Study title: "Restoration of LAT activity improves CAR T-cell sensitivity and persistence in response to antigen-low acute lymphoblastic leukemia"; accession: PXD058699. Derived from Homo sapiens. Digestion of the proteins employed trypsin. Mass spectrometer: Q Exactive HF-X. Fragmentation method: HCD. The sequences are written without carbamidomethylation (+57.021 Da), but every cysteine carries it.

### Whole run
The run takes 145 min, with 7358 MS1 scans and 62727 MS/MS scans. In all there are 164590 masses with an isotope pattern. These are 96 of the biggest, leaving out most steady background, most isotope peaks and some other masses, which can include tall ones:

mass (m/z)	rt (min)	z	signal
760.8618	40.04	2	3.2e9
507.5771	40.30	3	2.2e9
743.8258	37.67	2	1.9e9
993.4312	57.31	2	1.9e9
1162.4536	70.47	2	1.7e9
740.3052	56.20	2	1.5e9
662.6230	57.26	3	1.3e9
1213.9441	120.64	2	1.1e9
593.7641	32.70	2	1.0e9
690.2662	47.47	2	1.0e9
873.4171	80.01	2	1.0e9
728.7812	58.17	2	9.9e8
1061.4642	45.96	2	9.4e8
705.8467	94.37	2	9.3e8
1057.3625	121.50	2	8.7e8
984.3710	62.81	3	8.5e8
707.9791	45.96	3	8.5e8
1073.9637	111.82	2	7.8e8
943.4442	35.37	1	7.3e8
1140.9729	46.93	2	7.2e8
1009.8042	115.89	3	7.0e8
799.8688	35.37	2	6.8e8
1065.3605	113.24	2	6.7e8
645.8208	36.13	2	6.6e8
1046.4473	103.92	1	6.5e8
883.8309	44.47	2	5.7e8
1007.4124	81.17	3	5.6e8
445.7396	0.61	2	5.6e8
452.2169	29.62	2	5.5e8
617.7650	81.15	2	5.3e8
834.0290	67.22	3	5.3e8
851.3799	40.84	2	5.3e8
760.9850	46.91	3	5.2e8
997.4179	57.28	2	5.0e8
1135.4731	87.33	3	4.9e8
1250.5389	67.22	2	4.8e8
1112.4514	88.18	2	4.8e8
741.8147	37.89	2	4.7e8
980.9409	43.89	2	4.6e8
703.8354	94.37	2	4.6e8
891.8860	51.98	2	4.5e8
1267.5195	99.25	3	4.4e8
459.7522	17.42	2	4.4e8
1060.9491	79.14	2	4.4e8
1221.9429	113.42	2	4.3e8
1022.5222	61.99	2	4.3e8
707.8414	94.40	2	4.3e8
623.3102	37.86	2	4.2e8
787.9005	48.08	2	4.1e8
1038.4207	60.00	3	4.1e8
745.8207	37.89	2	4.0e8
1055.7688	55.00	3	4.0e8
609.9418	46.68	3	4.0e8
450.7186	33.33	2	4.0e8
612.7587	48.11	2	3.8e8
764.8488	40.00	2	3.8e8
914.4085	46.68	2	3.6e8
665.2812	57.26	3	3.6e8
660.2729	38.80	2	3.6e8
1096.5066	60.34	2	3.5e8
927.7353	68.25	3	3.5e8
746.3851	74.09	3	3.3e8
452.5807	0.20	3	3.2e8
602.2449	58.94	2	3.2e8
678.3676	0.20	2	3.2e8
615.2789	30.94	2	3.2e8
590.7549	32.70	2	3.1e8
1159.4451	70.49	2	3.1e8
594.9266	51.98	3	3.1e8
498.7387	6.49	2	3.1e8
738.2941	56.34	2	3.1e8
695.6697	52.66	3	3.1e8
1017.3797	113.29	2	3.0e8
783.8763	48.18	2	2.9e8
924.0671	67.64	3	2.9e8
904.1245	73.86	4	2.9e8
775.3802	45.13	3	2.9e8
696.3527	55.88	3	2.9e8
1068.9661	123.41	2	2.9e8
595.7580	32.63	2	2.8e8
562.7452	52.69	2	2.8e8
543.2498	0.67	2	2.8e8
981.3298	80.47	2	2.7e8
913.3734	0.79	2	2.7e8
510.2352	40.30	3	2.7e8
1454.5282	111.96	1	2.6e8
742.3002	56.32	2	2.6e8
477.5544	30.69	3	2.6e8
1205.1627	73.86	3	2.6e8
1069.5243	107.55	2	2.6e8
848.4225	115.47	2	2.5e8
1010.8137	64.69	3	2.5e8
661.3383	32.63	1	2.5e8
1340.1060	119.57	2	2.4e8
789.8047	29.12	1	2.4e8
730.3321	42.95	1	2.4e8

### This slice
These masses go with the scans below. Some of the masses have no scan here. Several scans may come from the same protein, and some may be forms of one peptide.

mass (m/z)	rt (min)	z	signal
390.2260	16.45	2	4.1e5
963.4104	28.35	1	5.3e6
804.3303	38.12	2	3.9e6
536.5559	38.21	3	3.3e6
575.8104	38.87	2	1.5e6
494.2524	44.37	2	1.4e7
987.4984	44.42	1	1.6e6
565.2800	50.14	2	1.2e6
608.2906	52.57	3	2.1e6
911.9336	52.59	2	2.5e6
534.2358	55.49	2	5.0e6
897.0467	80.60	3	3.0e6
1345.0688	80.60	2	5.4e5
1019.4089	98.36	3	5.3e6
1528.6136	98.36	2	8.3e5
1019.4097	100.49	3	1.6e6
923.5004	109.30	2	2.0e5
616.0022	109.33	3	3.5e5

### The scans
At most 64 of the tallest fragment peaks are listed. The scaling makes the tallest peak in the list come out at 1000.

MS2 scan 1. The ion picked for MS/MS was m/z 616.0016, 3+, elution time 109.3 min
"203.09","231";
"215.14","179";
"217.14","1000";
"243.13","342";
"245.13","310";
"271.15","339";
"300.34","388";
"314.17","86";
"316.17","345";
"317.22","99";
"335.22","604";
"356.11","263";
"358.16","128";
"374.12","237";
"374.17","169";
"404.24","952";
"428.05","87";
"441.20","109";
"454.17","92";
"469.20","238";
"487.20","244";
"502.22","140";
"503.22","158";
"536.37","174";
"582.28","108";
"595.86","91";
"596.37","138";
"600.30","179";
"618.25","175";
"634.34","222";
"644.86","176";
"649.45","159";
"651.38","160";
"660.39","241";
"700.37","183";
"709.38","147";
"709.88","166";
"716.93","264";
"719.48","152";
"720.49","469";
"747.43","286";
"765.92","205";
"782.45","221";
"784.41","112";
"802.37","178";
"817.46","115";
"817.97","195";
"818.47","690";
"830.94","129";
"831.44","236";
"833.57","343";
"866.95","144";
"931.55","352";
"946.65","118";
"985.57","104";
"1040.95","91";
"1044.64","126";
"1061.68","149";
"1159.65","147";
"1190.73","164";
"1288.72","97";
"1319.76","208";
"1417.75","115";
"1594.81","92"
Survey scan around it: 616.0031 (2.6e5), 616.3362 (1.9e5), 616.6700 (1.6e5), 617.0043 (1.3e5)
Ranking: {"LAMLEEDLLALK(+4)S(ph)PSK(+4)": 0.90, "LAMLEEDLLALK(+4)SPS(ph)K(+4)": 0.05}
The doubt is over which residue is modified.
Peak identities (top candidate):
217.14: int(ML-CO)
404.24: y_4-H3PO4
818.47: y_7
335.22: y_3
720.49: y_7-H3PO4
931.55: y_8
316.17: b_3
833.57: y_8-H3PO4
243.13: int(LE)
245.13: int(ML)
747.43: y_6
716.93: y_13-H3PO4²⁺
356.11: int(EED-H2O)
487.20: int(LEED)
660.39: y_12-H3PO4²⁺
374.12: int(EED)
831.44: y_14²⁺
203.09: int(AM)
634.34: y_5
782.45: y_14-H3PO4²⁺
1319.76: y_12-H3PO4
765.92: y_13²⁺
817.97: y_15-H3PO4²⁺
700.37: y_12-H2O²⁺
215.14: int(LE-CO)
802.37: b_7
644.86: y_11²⁺
536.37: y_5-H3PO4
709.88: y_12²⁺ isotope
1190.73: y_11-H3PO4
649.45: y_6-H3PO4
503.22: int(MLEE)
1061.68: y_10-H3PO4
1159.65: y_10
709.38: y_12²⁺
866.95: y_15²⁺
502.22: y_4
358.16: int(EDL)
1044.64: y_9
946.65: y_9-H3PO4
1417.75: y_12
317.22: y_3-H2O
1288.72: y_11
595.86: y_11-H3PO4²⁺

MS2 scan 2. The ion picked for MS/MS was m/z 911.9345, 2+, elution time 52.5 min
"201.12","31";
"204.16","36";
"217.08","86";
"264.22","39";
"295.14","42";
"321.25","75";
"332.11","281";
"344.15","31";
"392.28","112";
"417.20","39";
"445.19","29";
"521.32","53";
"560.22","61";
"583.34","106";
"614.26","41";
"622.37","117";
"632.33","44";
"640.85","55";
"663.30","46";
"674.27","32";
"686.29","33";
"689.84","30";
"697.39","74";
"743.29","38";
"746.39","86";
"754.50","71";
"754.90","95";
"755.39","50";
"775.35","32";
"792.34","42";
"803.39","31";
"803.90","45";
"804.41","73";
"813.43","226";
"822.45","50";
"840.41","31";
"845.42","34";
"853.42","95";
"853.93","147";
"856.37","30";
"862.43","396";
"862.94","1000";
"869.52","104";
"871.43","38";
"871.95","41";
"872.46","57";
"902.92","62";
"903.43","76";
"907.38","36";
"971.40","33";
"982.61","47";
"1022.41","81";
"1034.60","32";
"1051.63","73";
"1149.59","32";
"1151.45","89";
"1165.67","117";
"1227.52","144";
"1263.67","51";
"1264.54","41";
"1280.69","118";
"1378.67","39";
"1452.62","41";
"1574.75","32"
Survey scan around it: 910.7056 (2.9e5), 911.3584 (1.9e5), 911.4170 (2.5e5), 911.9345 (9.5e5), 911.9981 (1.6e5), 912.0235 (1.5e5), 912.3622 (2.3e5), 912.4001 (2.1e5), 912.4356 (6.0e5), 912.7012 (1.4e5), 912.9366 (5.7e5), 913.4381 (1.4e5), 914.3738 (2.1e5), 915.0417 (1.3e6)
Ranking: {"SEDLDNS(ph)IDK(+4)TEAGIK(+4)": 0.99}
Peak identities:
862.94: precursor-H3PO4²⁺
332.11: b_3
1280.69: y_12-H3PO4
1165.67: y_11-H3PO4
622.37: y_6
392.28: y_4
583.34: y_11-H3PO4²⁺
869.52: y_8
754.90: y_14-H3PO4²⁺
746.39: y_13²⁺
217.08: b_2
903.43: precursor-NH3²⁺
321.25: y_3
697.39: y_13-H3PO4²⁺
1051.63: y_10-H3PO4
754.50: y_7
902.92: precursor-H2O²⁺
560.22: b_5
640.85: y_12-H3PO4²⁺
521.32: y_5
982.61: y_9
803.90: y_14²⁺
632.33: y_11²⁺
1378.67: y_12
264.22: y_2
417.20: a_4
743.29: b_7-H3PO4
971.40: b_9-H3PO4
1574.75: b_15-H3PO4
1149.59: y_10
674.27: b_6
344.15: int(DLD)
689.84: y_12²⁺
856.37: b_8-H3PO4
445.19: b_4

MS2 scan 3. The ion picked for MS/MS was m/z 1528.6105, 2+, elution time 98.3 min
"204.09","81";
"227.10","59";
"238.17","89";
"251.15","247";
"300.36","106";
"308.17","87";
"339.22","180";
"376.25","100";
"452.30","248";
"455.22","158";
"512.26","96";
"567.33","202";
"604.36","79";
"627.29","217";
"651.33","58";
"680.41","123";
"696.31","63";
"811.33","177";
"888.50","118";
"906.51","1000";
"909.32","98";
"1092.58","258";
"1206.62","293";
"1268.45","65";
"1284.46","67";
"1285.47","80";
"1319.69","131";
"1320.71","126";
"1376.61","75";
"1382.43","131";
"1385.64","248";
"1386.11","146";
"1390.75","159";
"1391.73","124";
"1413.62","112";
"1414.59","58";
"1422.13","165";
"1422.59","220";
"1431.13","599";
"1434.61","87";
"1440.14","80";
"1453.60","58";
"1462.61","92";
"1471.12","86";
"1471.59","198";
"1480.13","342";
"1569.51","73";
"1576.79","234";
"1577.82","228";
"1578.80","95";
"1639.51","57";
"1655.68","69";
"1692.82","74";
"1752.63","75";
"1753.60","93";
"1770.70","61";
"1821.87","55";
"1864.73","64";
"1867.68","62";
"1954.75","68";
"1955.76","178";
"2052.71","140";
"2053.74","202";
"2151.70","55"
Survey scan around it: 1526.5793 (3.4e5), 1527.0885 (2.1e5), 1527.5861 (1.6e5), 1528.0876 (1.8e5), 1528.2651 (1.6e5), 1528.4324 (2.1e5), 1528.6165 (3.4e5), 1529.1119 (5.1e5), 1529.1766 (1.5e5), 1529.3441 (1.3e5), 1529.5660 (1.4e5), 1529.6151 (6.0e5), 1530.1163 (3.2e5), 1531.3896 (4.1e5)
Ranking: {"LHGGFDS(ph)DCS(ph)EDGEALNGEPELDLTSK(+4)": 0.99}
Peak identities:
906.51: y_8
1206.62: y_11
1092.58: y_10
452.30: y_4
251.15: b_2
1576.79: y_15
627.29: b_6
567.33: y_5
339.22: y_3
811.33: b_8-H3PO4
1390.75: y_13
455.22: int(PELD)
2052.71: b_19-H3PO4
1319.69: y_12
1382.43: b_12-H3PO4
680.41: y_6
888.50: y_8-H2O
909.32: b_8
512.26: b_5
238.17: y_2
308.17: b_3
1752.63: b_16-H3PO4
696.31: b_7-H3PO4
227.10: int(EP)

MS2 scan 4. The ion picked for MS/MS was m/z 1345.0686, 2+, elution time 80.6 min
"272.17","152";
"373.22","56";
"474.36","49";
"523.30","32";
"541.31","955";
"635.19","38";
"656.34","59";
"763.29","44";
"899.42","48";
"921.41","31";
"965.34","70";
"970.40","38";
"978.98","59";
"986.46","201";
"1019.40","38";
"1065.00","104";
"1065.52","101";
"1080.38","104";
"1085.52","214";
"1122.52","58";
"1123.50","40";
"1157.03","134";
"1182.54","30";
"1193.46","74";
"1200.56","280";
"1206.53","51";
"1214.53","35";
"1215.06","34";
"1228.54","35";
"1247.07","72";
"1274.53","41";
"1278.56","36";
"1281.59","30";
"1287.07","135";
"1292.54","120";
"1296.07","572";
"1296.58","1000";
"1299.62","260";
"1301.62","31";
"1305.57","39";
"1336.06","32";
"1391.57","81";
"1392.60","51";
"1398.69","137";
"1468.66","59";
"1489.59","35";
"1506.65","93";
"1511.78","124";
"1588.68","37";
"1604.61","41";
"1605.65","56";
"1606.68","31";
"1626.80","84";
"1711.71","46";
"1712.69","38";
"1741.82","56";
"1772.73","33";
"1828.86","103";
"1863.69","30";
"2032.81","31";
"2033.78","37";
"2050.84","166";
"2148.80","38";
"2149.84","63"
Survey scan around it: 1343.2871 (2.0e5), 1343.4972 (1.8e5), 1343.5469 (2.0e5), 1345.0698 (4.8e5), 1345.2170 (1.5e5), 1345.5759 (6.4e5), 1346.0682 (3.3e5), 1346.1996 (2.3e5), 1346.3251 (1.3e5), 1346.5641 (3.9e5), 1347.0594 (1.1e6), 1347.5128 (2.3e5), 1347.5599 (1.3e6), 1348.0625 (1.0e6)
Ranking: {"YDS(ph)DGDKSDDLVVDVSNEDPATPR": 0.99}
Peak identities:
1296.58: precursor-H3PO4²⁺ isotope
541.31: y_5
1296.07: precursor-H3PO4²⁺
1200.56: y_11
1299.62: y_12
1085.52: y_10
986.46: y_9
2050.84: b_19-H3PO4
272.17: y_2
1398.69: y_13
1157.03: y_22-H3PO4²⁺
1511.78: y_14
1292.54: b_12-H3PO4
1065.00: y_20²⁺
1080.38: b_10-H3PO4
1828.86: y_17
1626.80: y_15
1193.46: b_11-H3PO4
965.34: b_9-H3PO4
978.98: y_18²⁺
656.34: y_6
1122.52: y_21²⁺
1741.82: y_16
373.22: y_3
899.42: y_8
763.29: b_7-H3PO4
1604.61: b_14
635.19: b_6-H3PO4
2148.80: b_19
2033.78: b_18
1489.59: b_13
1214.53: y_23-H3PO4²⁺
1336.06: precursor-H2O²⁺
523.30: y_5-H2O
1182.54: y_11-H2O

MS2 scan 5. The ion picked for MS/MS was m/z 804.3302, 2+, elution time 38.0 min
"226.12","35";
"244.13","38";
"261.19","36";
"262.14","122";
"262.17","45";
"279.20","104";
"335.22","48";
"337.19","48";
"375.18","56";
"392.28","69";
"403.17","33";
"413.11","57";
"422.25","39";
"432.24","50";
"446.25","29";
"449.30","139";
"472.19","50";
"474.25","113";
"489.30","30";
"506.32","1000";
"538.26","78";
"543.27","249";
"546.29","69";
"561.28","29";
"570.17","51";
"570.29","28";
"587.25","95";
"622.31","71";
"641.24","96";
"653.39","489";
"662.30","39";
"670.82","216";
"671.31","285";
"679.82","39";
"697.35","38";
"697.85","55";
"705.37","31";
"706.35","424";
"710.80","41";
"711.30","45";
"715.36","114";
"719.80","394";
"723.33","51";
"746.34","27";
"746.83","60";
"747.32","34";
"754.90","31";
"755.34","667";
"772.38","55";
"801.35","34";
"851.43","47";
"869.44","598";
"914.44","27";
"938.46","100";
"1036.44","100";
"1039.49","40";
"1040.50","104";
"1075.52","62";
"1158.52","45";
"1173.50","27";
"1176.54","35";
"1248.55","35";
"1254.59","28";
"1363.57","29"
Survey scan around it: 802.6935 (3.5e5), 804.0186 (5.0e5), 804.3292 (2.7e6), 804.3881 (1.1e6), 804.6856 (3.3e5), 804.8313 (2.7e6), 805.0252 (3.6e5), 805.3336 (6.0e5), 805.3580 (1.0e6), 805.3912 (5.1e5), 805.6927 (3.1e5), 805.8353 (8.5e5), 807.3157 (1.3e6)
Ranking: {"VS(ph)PAHS(ph)PPENGLDK": 0.99}
Peak identities:
755.34: precursor-H3PO4²⁺
869.44: y_8
262.14: y_2
474.25: b_5-H3PO4
1036.44: y_9
938.46: y_9-H3PO4
641.24: b_6-H3PO4
587.25: y_10²⁺
538.26: y_10-H3PO4²⁺
622.31: y_12-H3PO4²⁺
546.29: y_5
1075.52: y_10-H3PO4
772.38: y_7
432.24: y_4
337.19: b_4-H3PO4
851.43: y_8-H2O
662.30: y_12-H2O²⁺
244.13: y_2-H2O
1248.55: b_12-H3PO4
1363.57: b_13-H3PO4
1173.50: y_10

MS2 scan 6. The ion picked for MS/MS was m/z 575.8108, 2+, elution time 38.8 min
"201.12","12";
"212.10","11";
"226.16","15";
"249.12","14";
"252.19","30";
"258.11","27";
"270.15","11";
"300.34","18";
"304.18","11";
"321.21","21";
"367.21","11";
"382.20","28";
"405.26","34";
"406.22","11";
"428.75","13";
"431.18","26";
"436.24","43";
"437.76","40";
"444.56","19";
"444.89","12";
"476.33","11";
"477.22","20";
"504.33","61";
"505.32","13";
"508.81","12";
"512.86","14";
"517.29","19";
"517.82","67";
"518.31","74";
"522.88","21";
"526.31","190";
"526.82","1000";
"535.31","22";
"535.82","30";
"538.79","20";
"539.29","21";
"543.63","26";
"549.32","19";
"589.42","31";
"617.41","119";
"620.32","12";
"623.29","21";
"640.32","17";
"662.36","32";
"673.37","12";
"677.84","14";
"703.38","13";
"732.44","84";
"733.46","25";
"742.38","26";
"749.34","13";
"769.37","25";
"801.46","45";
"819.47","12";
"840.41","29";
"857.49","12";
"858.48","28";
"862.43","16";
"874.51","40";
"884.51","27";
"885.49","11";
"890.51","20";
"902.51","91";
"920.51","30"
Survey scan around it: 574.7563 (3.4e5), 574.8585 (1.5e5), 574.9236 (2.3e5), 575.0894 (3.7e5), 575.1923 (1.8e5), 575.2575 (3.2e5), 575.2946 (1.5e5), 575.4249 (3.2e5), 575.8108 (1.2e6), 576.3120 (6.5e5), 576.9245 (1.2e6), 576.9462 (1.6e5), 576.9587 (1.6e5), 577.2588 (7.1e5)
Ranking: {"R(+6)LEVLDS(ph)TK(+4)": 0.65, "R(+6)LEVLDST(ph)K(+4)": 0.30}
The doubt is over which residue is modified.
Peak identities (top candidate):
526.82: precursor-H3PO4²⁺
617.41: b_5
902.51: b_8-H3PO4
732.44: b_6
504.33: b_4
801.46: b_7-H3PO4
436.24: y_4-H3PO4
405.26: b_3
589.42: a_5
252.19: y_2
321.21: y_3-H3PO4
890.51: y_8-H3PO4
549.32: y_5-H3PO4
476.33: a_4

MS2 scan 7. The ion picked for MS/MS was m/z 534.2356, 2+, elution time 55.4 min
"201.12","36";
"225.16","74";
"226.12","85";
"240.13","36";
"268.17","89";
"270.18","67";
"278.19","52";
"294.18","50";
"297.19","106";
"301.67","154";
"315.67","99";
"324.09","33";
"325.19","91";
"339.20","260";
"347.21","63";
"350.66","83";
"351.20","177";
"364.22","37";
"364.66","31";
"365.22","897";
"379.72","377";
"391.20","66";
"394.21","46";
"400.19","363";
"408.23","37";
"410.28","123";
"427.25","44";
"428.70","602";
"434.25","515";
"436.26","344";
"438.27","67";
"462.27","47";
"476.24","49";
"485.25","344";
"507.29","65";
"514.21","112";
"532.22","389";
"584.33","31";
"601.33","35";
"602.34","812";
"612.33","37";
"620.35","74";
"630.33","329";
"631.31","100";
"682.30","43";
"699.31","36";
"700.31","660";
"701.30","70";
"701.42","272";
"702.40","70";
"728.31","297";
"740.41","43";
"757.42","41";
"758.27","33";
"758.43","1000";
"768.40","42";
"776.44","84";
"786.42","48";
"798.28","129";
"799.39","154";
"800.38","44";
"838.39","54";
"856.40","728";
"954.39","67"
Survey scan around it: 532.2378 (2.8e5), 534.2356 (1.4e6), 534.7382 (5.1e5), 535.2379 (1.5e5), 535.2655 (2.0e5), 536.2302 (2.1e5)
Ranking: {"LGVS(ph)VS(ph)PSR(+6)": 0.99}
Peak identities:
365.22: y_3
856.40: y_8-H3PO4
700.31: y_6-H3PO4
428.70: y_8-H3PO4²⁺
434.25: y_4-H3PO4
532.22: y_4
400.19: y_7-H3PO4²⁺
485.25: precursor-H3PO4²⁺
339.20: b_4-H3PO4
799.39: y_7-H3PO4
798.28: y_6
514.21: y_4-H2O
268.17: y_2
350.66: y_6-H3PO4²⁺
438.27: b_5-H3PO4
954.39: y_8
270.18: b_3
347.21: y_3-H2O
324.09: int(GVS(ph))

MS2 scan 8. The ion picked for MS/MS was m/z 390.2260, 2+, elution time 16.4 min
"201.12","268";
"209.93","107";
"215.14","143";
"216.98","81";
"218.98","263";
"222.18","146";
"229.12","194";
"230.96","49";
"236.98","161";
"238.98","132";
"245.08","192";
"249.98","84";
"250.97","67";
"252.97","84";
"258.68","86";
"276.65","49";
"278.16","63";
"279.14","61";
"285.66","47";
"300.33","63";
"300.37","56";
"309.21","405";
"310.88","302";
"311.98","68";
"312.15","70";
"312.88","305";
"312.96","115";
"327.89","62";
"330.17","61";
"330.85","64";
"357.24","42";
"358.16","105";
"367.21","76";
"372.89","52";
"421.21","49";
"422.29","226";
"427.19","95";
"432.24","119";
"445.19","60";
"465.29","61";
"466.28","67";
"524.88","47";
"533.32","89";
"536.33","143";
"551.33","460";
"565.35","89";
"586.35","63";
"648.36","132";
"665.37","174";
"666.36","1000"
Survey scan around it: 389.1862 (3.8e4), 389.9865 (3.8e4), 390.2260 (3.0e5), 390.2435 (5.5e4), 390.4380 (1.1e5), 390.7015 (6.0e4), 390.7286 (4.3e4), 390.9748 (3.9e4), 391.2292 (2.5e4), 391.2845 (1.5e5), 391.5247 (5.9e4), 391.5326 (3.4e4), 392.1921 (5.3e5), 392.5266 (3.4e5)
Ranking: {"LDELSAK(+4)": 0.99}
Peak identities:
666.36: y_6
551.33: y_5
309.21: y_3
201.12: a_2
422.29: y_4
229.12: b_2
245.08: int(DE)
222.18: y_2
648.36: y_6-H2O
358.16: b_3
533.32: y_5-H2O
330.17: a_3
445.19: int(DELS)

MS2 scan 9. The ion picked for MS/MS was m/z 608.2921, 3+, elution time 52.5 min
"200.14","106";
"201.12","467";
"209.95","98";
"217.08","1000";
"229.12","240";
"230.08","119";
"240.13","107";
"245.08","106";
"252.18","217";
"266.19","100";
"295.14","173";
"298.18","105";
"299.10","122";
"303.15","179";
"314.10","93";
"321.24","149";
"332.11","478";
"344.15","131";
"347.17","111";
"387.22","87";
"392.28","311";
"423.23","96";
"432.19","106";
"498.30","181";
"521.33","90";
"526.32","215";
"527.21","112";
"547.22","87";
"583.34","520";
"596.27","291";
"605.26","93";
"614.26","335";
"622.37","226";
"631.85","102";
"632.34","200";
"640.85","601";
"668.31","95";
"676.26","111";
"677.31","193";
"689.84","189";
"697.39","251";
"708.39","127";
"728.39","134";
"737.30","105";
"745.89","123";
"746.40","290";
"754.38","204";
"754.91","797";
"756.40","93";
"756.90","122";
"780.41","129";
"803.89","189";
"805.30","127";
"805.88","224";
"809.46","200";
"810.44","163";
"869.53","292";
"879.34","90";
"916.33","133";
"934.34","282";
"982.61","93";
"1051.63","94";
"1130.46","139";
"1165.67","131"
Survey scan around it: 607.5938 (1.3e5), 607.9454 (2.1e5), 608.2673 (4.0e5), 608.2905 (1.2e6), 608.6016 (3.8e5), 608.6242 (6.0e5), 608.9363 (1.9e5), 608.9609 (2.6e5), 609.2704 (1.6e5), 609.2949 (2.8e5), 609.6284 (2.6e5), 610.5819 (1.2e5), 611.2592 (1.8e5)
Same neutral mass as scan 2, at another charge and at about the same time. The peaks in common include scan 2's y_5, y_6, y_8, y_9, y_11²⁺, y_12²⁺, y_13²⁺ and y_14²⁺.
Ranking: {"SEDLDNS(ph)IDK(+4)TEAGIK(+4)": 0.99}
Peak identities:
217.08: b_2
754.91: y_14-H3PO4²⁺
640.85: y_12-H3PO4²⁺
583.34: y_11-H3PO4²⁺
332.11: b_3
201.12: int(DL-CO)
392.28: y_4
869.53: y_8
746.40: y_13²⁺
697.39: y_13-H3PO4²⁺
229.12: int(DL)
622.37: y_6
526.32: y_10-H3PO4²⁺
632.34: y_11²⁺
689.84: y_12²⁺
803.89: y_14²⁺
321.24: y_3
344.15: int(DLD)
1165.67: y_11-H3PO4
230.08: int(DN)
245.08: int(ED)
1051.63: y_10-H3PO4
314.10: b_3-H2O
982.61: y_9
521.33: y_5

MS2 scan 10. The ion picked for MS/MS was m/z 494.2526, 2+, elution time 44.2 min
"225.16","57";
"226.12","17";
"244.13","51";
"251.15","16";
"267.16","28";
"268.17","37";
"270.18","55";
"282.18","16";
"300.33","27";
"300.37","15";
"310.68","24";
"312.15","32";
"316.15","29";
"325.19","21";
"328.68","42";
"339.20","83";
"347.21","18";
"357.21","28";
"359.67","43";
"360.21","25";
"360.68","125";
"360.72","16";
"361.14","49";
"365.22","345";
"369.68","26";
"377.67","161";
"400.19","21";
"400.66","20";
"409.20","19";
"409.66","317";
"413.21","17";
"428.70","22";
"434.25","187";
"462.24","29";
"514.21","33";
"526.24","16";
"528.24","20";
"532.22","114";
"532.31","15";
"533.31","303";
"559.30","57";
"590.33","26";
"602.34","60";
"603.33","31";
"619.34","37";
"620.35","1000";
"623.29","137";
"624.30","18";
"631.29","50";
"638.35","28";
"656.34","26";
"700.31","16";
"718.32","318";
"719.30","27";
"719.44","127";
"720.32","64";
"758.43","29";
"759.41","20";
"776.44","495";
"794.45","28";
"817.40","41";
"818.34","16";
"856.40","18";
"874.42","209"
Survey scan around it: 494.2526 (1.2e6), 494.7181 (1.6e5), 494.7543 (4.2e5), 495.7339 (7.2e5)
Against scan 7, the neutral mass is about 79.97 Da lighter. Shared peaks include scan 7's b_3, y_2, y_3 and y_4. Shifted by that mass: that scan's y_6 to 718.32, y_8 to 874.42.
Ranking: {"LGVSVS(ph)PSR(+6)": 0.99}
Peak identities:
620.35: y_6-H3PO4
776.44: y_8-H3PO4
365.22: y_3
718.32: y_6
533.31: y_5-H3PO4
874.42: y_8
434.25: y_4-H3PO4
532.22: y_4
339.20: b_4-H2O
270.18: b_3
244.13: int(GVS)
631.29: y_5
359.67: y_6²⁺
817.40: y_7
268.17: y_2
514.21: y_4-H2O
316.15: y_5²⁺
357.21: b_4
267.16: y_5-H3PO4²⁺
360.21: y_7-H3PO4²⁺
310.68: y_6-H3PO4²⁺
428.70: y_8-H2O²⁺
400.19: y_7-H2O²⁺
409.20: y_7²⁺
347.21: y_3-H2O
856.40: y_8-H2O
226.12: int(GVS-H2O)
700.31: y_6-H2O

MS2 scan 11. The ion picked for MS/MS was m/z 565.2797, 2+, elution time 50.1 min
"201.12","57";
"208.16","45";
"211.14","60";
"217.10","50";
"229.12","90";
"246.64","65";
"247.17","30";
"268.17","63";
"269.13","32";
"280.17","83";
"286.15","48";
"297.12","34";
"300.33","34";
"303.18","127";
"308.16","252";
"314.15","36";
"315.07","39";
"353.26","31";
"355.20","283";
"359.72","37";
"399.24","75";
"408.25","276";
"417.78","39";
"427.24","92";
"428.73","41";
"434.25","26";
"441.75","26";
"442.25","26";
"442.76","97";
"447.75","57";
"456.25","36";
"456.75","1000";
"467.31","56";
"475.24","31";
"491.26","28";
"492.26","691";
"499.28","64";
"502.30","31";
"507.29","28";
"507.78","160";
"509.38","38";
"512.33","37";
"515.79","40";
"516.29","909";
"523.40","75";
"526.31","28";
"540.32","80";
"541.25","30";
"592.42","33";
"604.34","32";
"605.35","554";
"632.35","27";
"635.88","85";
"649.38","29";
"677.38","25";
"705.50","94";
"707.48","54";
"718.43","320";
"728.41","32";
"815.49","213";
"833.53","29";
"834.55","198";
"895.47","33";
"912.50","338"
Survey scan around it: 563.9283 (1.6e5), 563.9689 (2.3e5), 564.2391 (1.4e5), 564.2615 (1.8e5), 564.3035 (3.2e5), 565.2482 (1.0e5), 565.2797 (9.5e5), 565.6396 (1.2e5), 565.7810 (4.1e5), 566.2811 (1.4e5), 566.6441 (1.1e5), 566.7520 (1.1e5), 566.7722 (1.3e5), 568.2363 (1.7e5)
Ranking: {"FS(ph)PLLHSSR(+6)": 0.99}
Peak identities:
516.29: precursor-H3PO4²⁺
492.26: y_4
605.35: y_5
718.43: y_6
355.20: y_3
408.25: y_7²⁺
815.49: y_7
303.18: y_5²⁺
442.76: y_8-H3PO4²⁺
427.24: b_4-H3PO4
540.32: b_5-H3PO4
399.24: y_7-H2O²⁺
246.64: y_4²⁺
268.17: y_2
211.14: int(PL)
217.10: b_2-H3PO4
315.07: b_2
359.72: y_6²⁺
314.15: b_3-H3PO4
475.24: y_4-NH3
677.38: b_6-H3PO4

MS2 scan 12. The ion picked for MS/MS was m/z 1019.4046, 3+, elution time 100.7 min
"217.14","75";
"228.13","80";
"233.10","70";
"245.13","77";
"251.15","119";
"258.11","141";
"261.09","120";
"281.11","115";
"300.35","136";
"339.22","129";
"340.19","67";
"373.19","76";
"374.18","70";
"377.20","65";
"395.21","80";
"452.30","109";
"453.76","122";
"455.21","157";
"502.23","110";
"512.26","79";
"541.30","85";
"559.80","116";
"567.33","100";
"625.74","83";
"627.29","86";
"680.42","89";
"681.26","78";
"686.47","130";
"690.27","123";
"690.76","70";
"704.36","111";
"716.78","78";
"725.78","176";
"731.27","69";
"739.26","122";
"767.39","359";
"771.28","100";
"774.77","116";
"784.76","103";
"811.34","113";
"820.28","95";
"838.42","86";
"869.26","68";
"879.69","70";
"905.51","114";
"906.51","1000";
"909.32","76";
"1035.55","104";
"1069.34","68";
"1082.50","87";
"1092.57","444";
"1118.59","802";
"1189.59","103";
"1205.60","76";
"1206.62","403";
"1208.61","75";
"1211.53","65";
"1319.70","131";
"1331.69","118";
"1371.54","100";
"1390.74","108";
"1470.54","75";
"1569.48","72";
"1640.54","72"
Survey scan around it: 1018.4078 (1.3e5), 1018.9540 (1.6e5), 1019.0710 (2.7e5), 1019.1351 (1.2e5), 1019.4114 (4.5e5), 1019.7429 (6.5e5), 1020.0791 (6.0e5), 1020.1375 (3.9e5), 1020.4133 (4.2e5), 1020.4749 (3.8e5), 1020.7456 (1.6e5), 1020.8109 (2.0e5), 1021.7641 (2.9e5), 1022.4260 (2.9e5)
Same neutral mass as scan 3, in a different charge state, but 2 min later. Shared peaks include scan 3's y_4, y_5, y_6, y_8, y_10, y_11, y_12 and y_13.
Ranking: {"LHGGFDS(ph)DCS(ph)EDGEALNGEPELDLTSK(+4)": 0.99}
Peak identities:
906.51: y_8
1092.57: y_10
1206.62: y_11
455.21: int(PELD)
258.11: int(GEA)
1319.70: y_12
339.22: y_3
453.76: y_8²⁺
251.15: b_2
811.34: b_8-H3PO4
452.30: y_4
1390.74: y_13
1035.55: y_9
784.76: b_14-H3PO4²⁺
1189.59: y_11-NH3
567.33: y_5
820.28: b_15-H3PO4²⁺
680.42: y_6
627.29: b_6
228.13: int(LN)
512.26: b_5
909.32: b_8
869.26: b_15²⁺
1069.34: b_9
340.19: int(PEL)

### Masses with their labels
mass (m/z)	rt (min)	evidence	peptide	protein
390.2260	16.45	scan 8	LDELSAK(+4)	SMC3
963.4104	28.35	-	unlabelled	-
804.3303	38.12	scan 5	VS(ph)PAHS(ph)PPENGLDK	TLE3
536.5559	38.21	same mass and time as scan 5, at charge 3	VS(ph)PAHS(ph)PPENGLDK	TLE3
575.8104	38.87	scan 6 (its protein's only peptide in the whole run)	R(+6)LEVLDS(ph)TK(+4) (site uncertain)	UQCRFS1P1 (or a close relative) (rests on one peptide)
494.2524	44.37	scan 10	LGVSVS(ph)PSR(+6)	ZC3H18
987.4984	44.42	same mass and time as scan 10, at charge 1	LGVSVS(ph)PSR(+6)	ZC3H18
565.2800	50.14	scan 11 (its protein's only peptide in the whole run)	FS(ph)PLLHSSR(+6)	LRRC41 (rests on one peptide)
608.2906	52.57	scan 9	SEDLDNS(ph)IDK(+4)TEAGIK(+4)	SMC3
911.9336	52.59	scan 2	SEDLDNS(ph)IDK(+4)TEAGIK(+4)	SMC3
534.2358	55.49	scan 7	LGVS(ph)VS(ph)PSR(+6)	ZC3H18
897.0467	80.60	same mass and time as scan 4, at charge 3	YDS(ph)DGDKSDDLVVDVSNEDPATPR	TLE3
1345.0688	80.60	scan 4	YDS(ph)DGDKSDDLVVDVSNEDPATPR	TLE3
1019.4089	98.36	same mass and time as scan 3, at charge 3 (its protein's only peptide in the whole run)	LHGGFDS(ph)DCS(ph)EDGEALNGEPELDLTSK(+4)	GTPBP1 (rests on one peptide)
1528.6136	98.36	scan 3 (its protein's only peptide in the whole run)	LHGGFDS(ph)DCS(ph)EDGEALNGEPELDLTSK(+4)	GTPBP1 (rests on one peptide)
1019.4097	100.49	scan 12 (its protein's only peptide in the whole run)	LHGGFDS(ph)DCS(ph)EDGEALNGEPELDLTSK(+4)	GTPBP1 (rests on one peptide)
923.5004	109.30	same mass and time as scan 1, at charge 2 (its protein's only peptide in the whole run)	LAMLEEDLLALK(+4)S(ph)PSK(+4) (site uncertain)	HIBCH (rests on one peptide)
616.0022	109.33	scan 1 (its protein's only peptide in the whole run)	LAMLEEDLLALK(+4)S(ph)PSK(+4) (site uncertain)	HIBCH (rests on one peptide)

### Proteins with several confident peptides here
- Scans 2, 8 and 9: 2 peptides of Structural maintenance of chromosomes protein 3 (SMC3, Q9UQE7). These scans cover residues 239-245 and 880-895 of its 1217 residues.
- Scans 4 and 5: 2 peptides of Transducin-like enhancer protein 3 (TLE3, Q04726). These scans cover residues 238-275 of its 772 residues.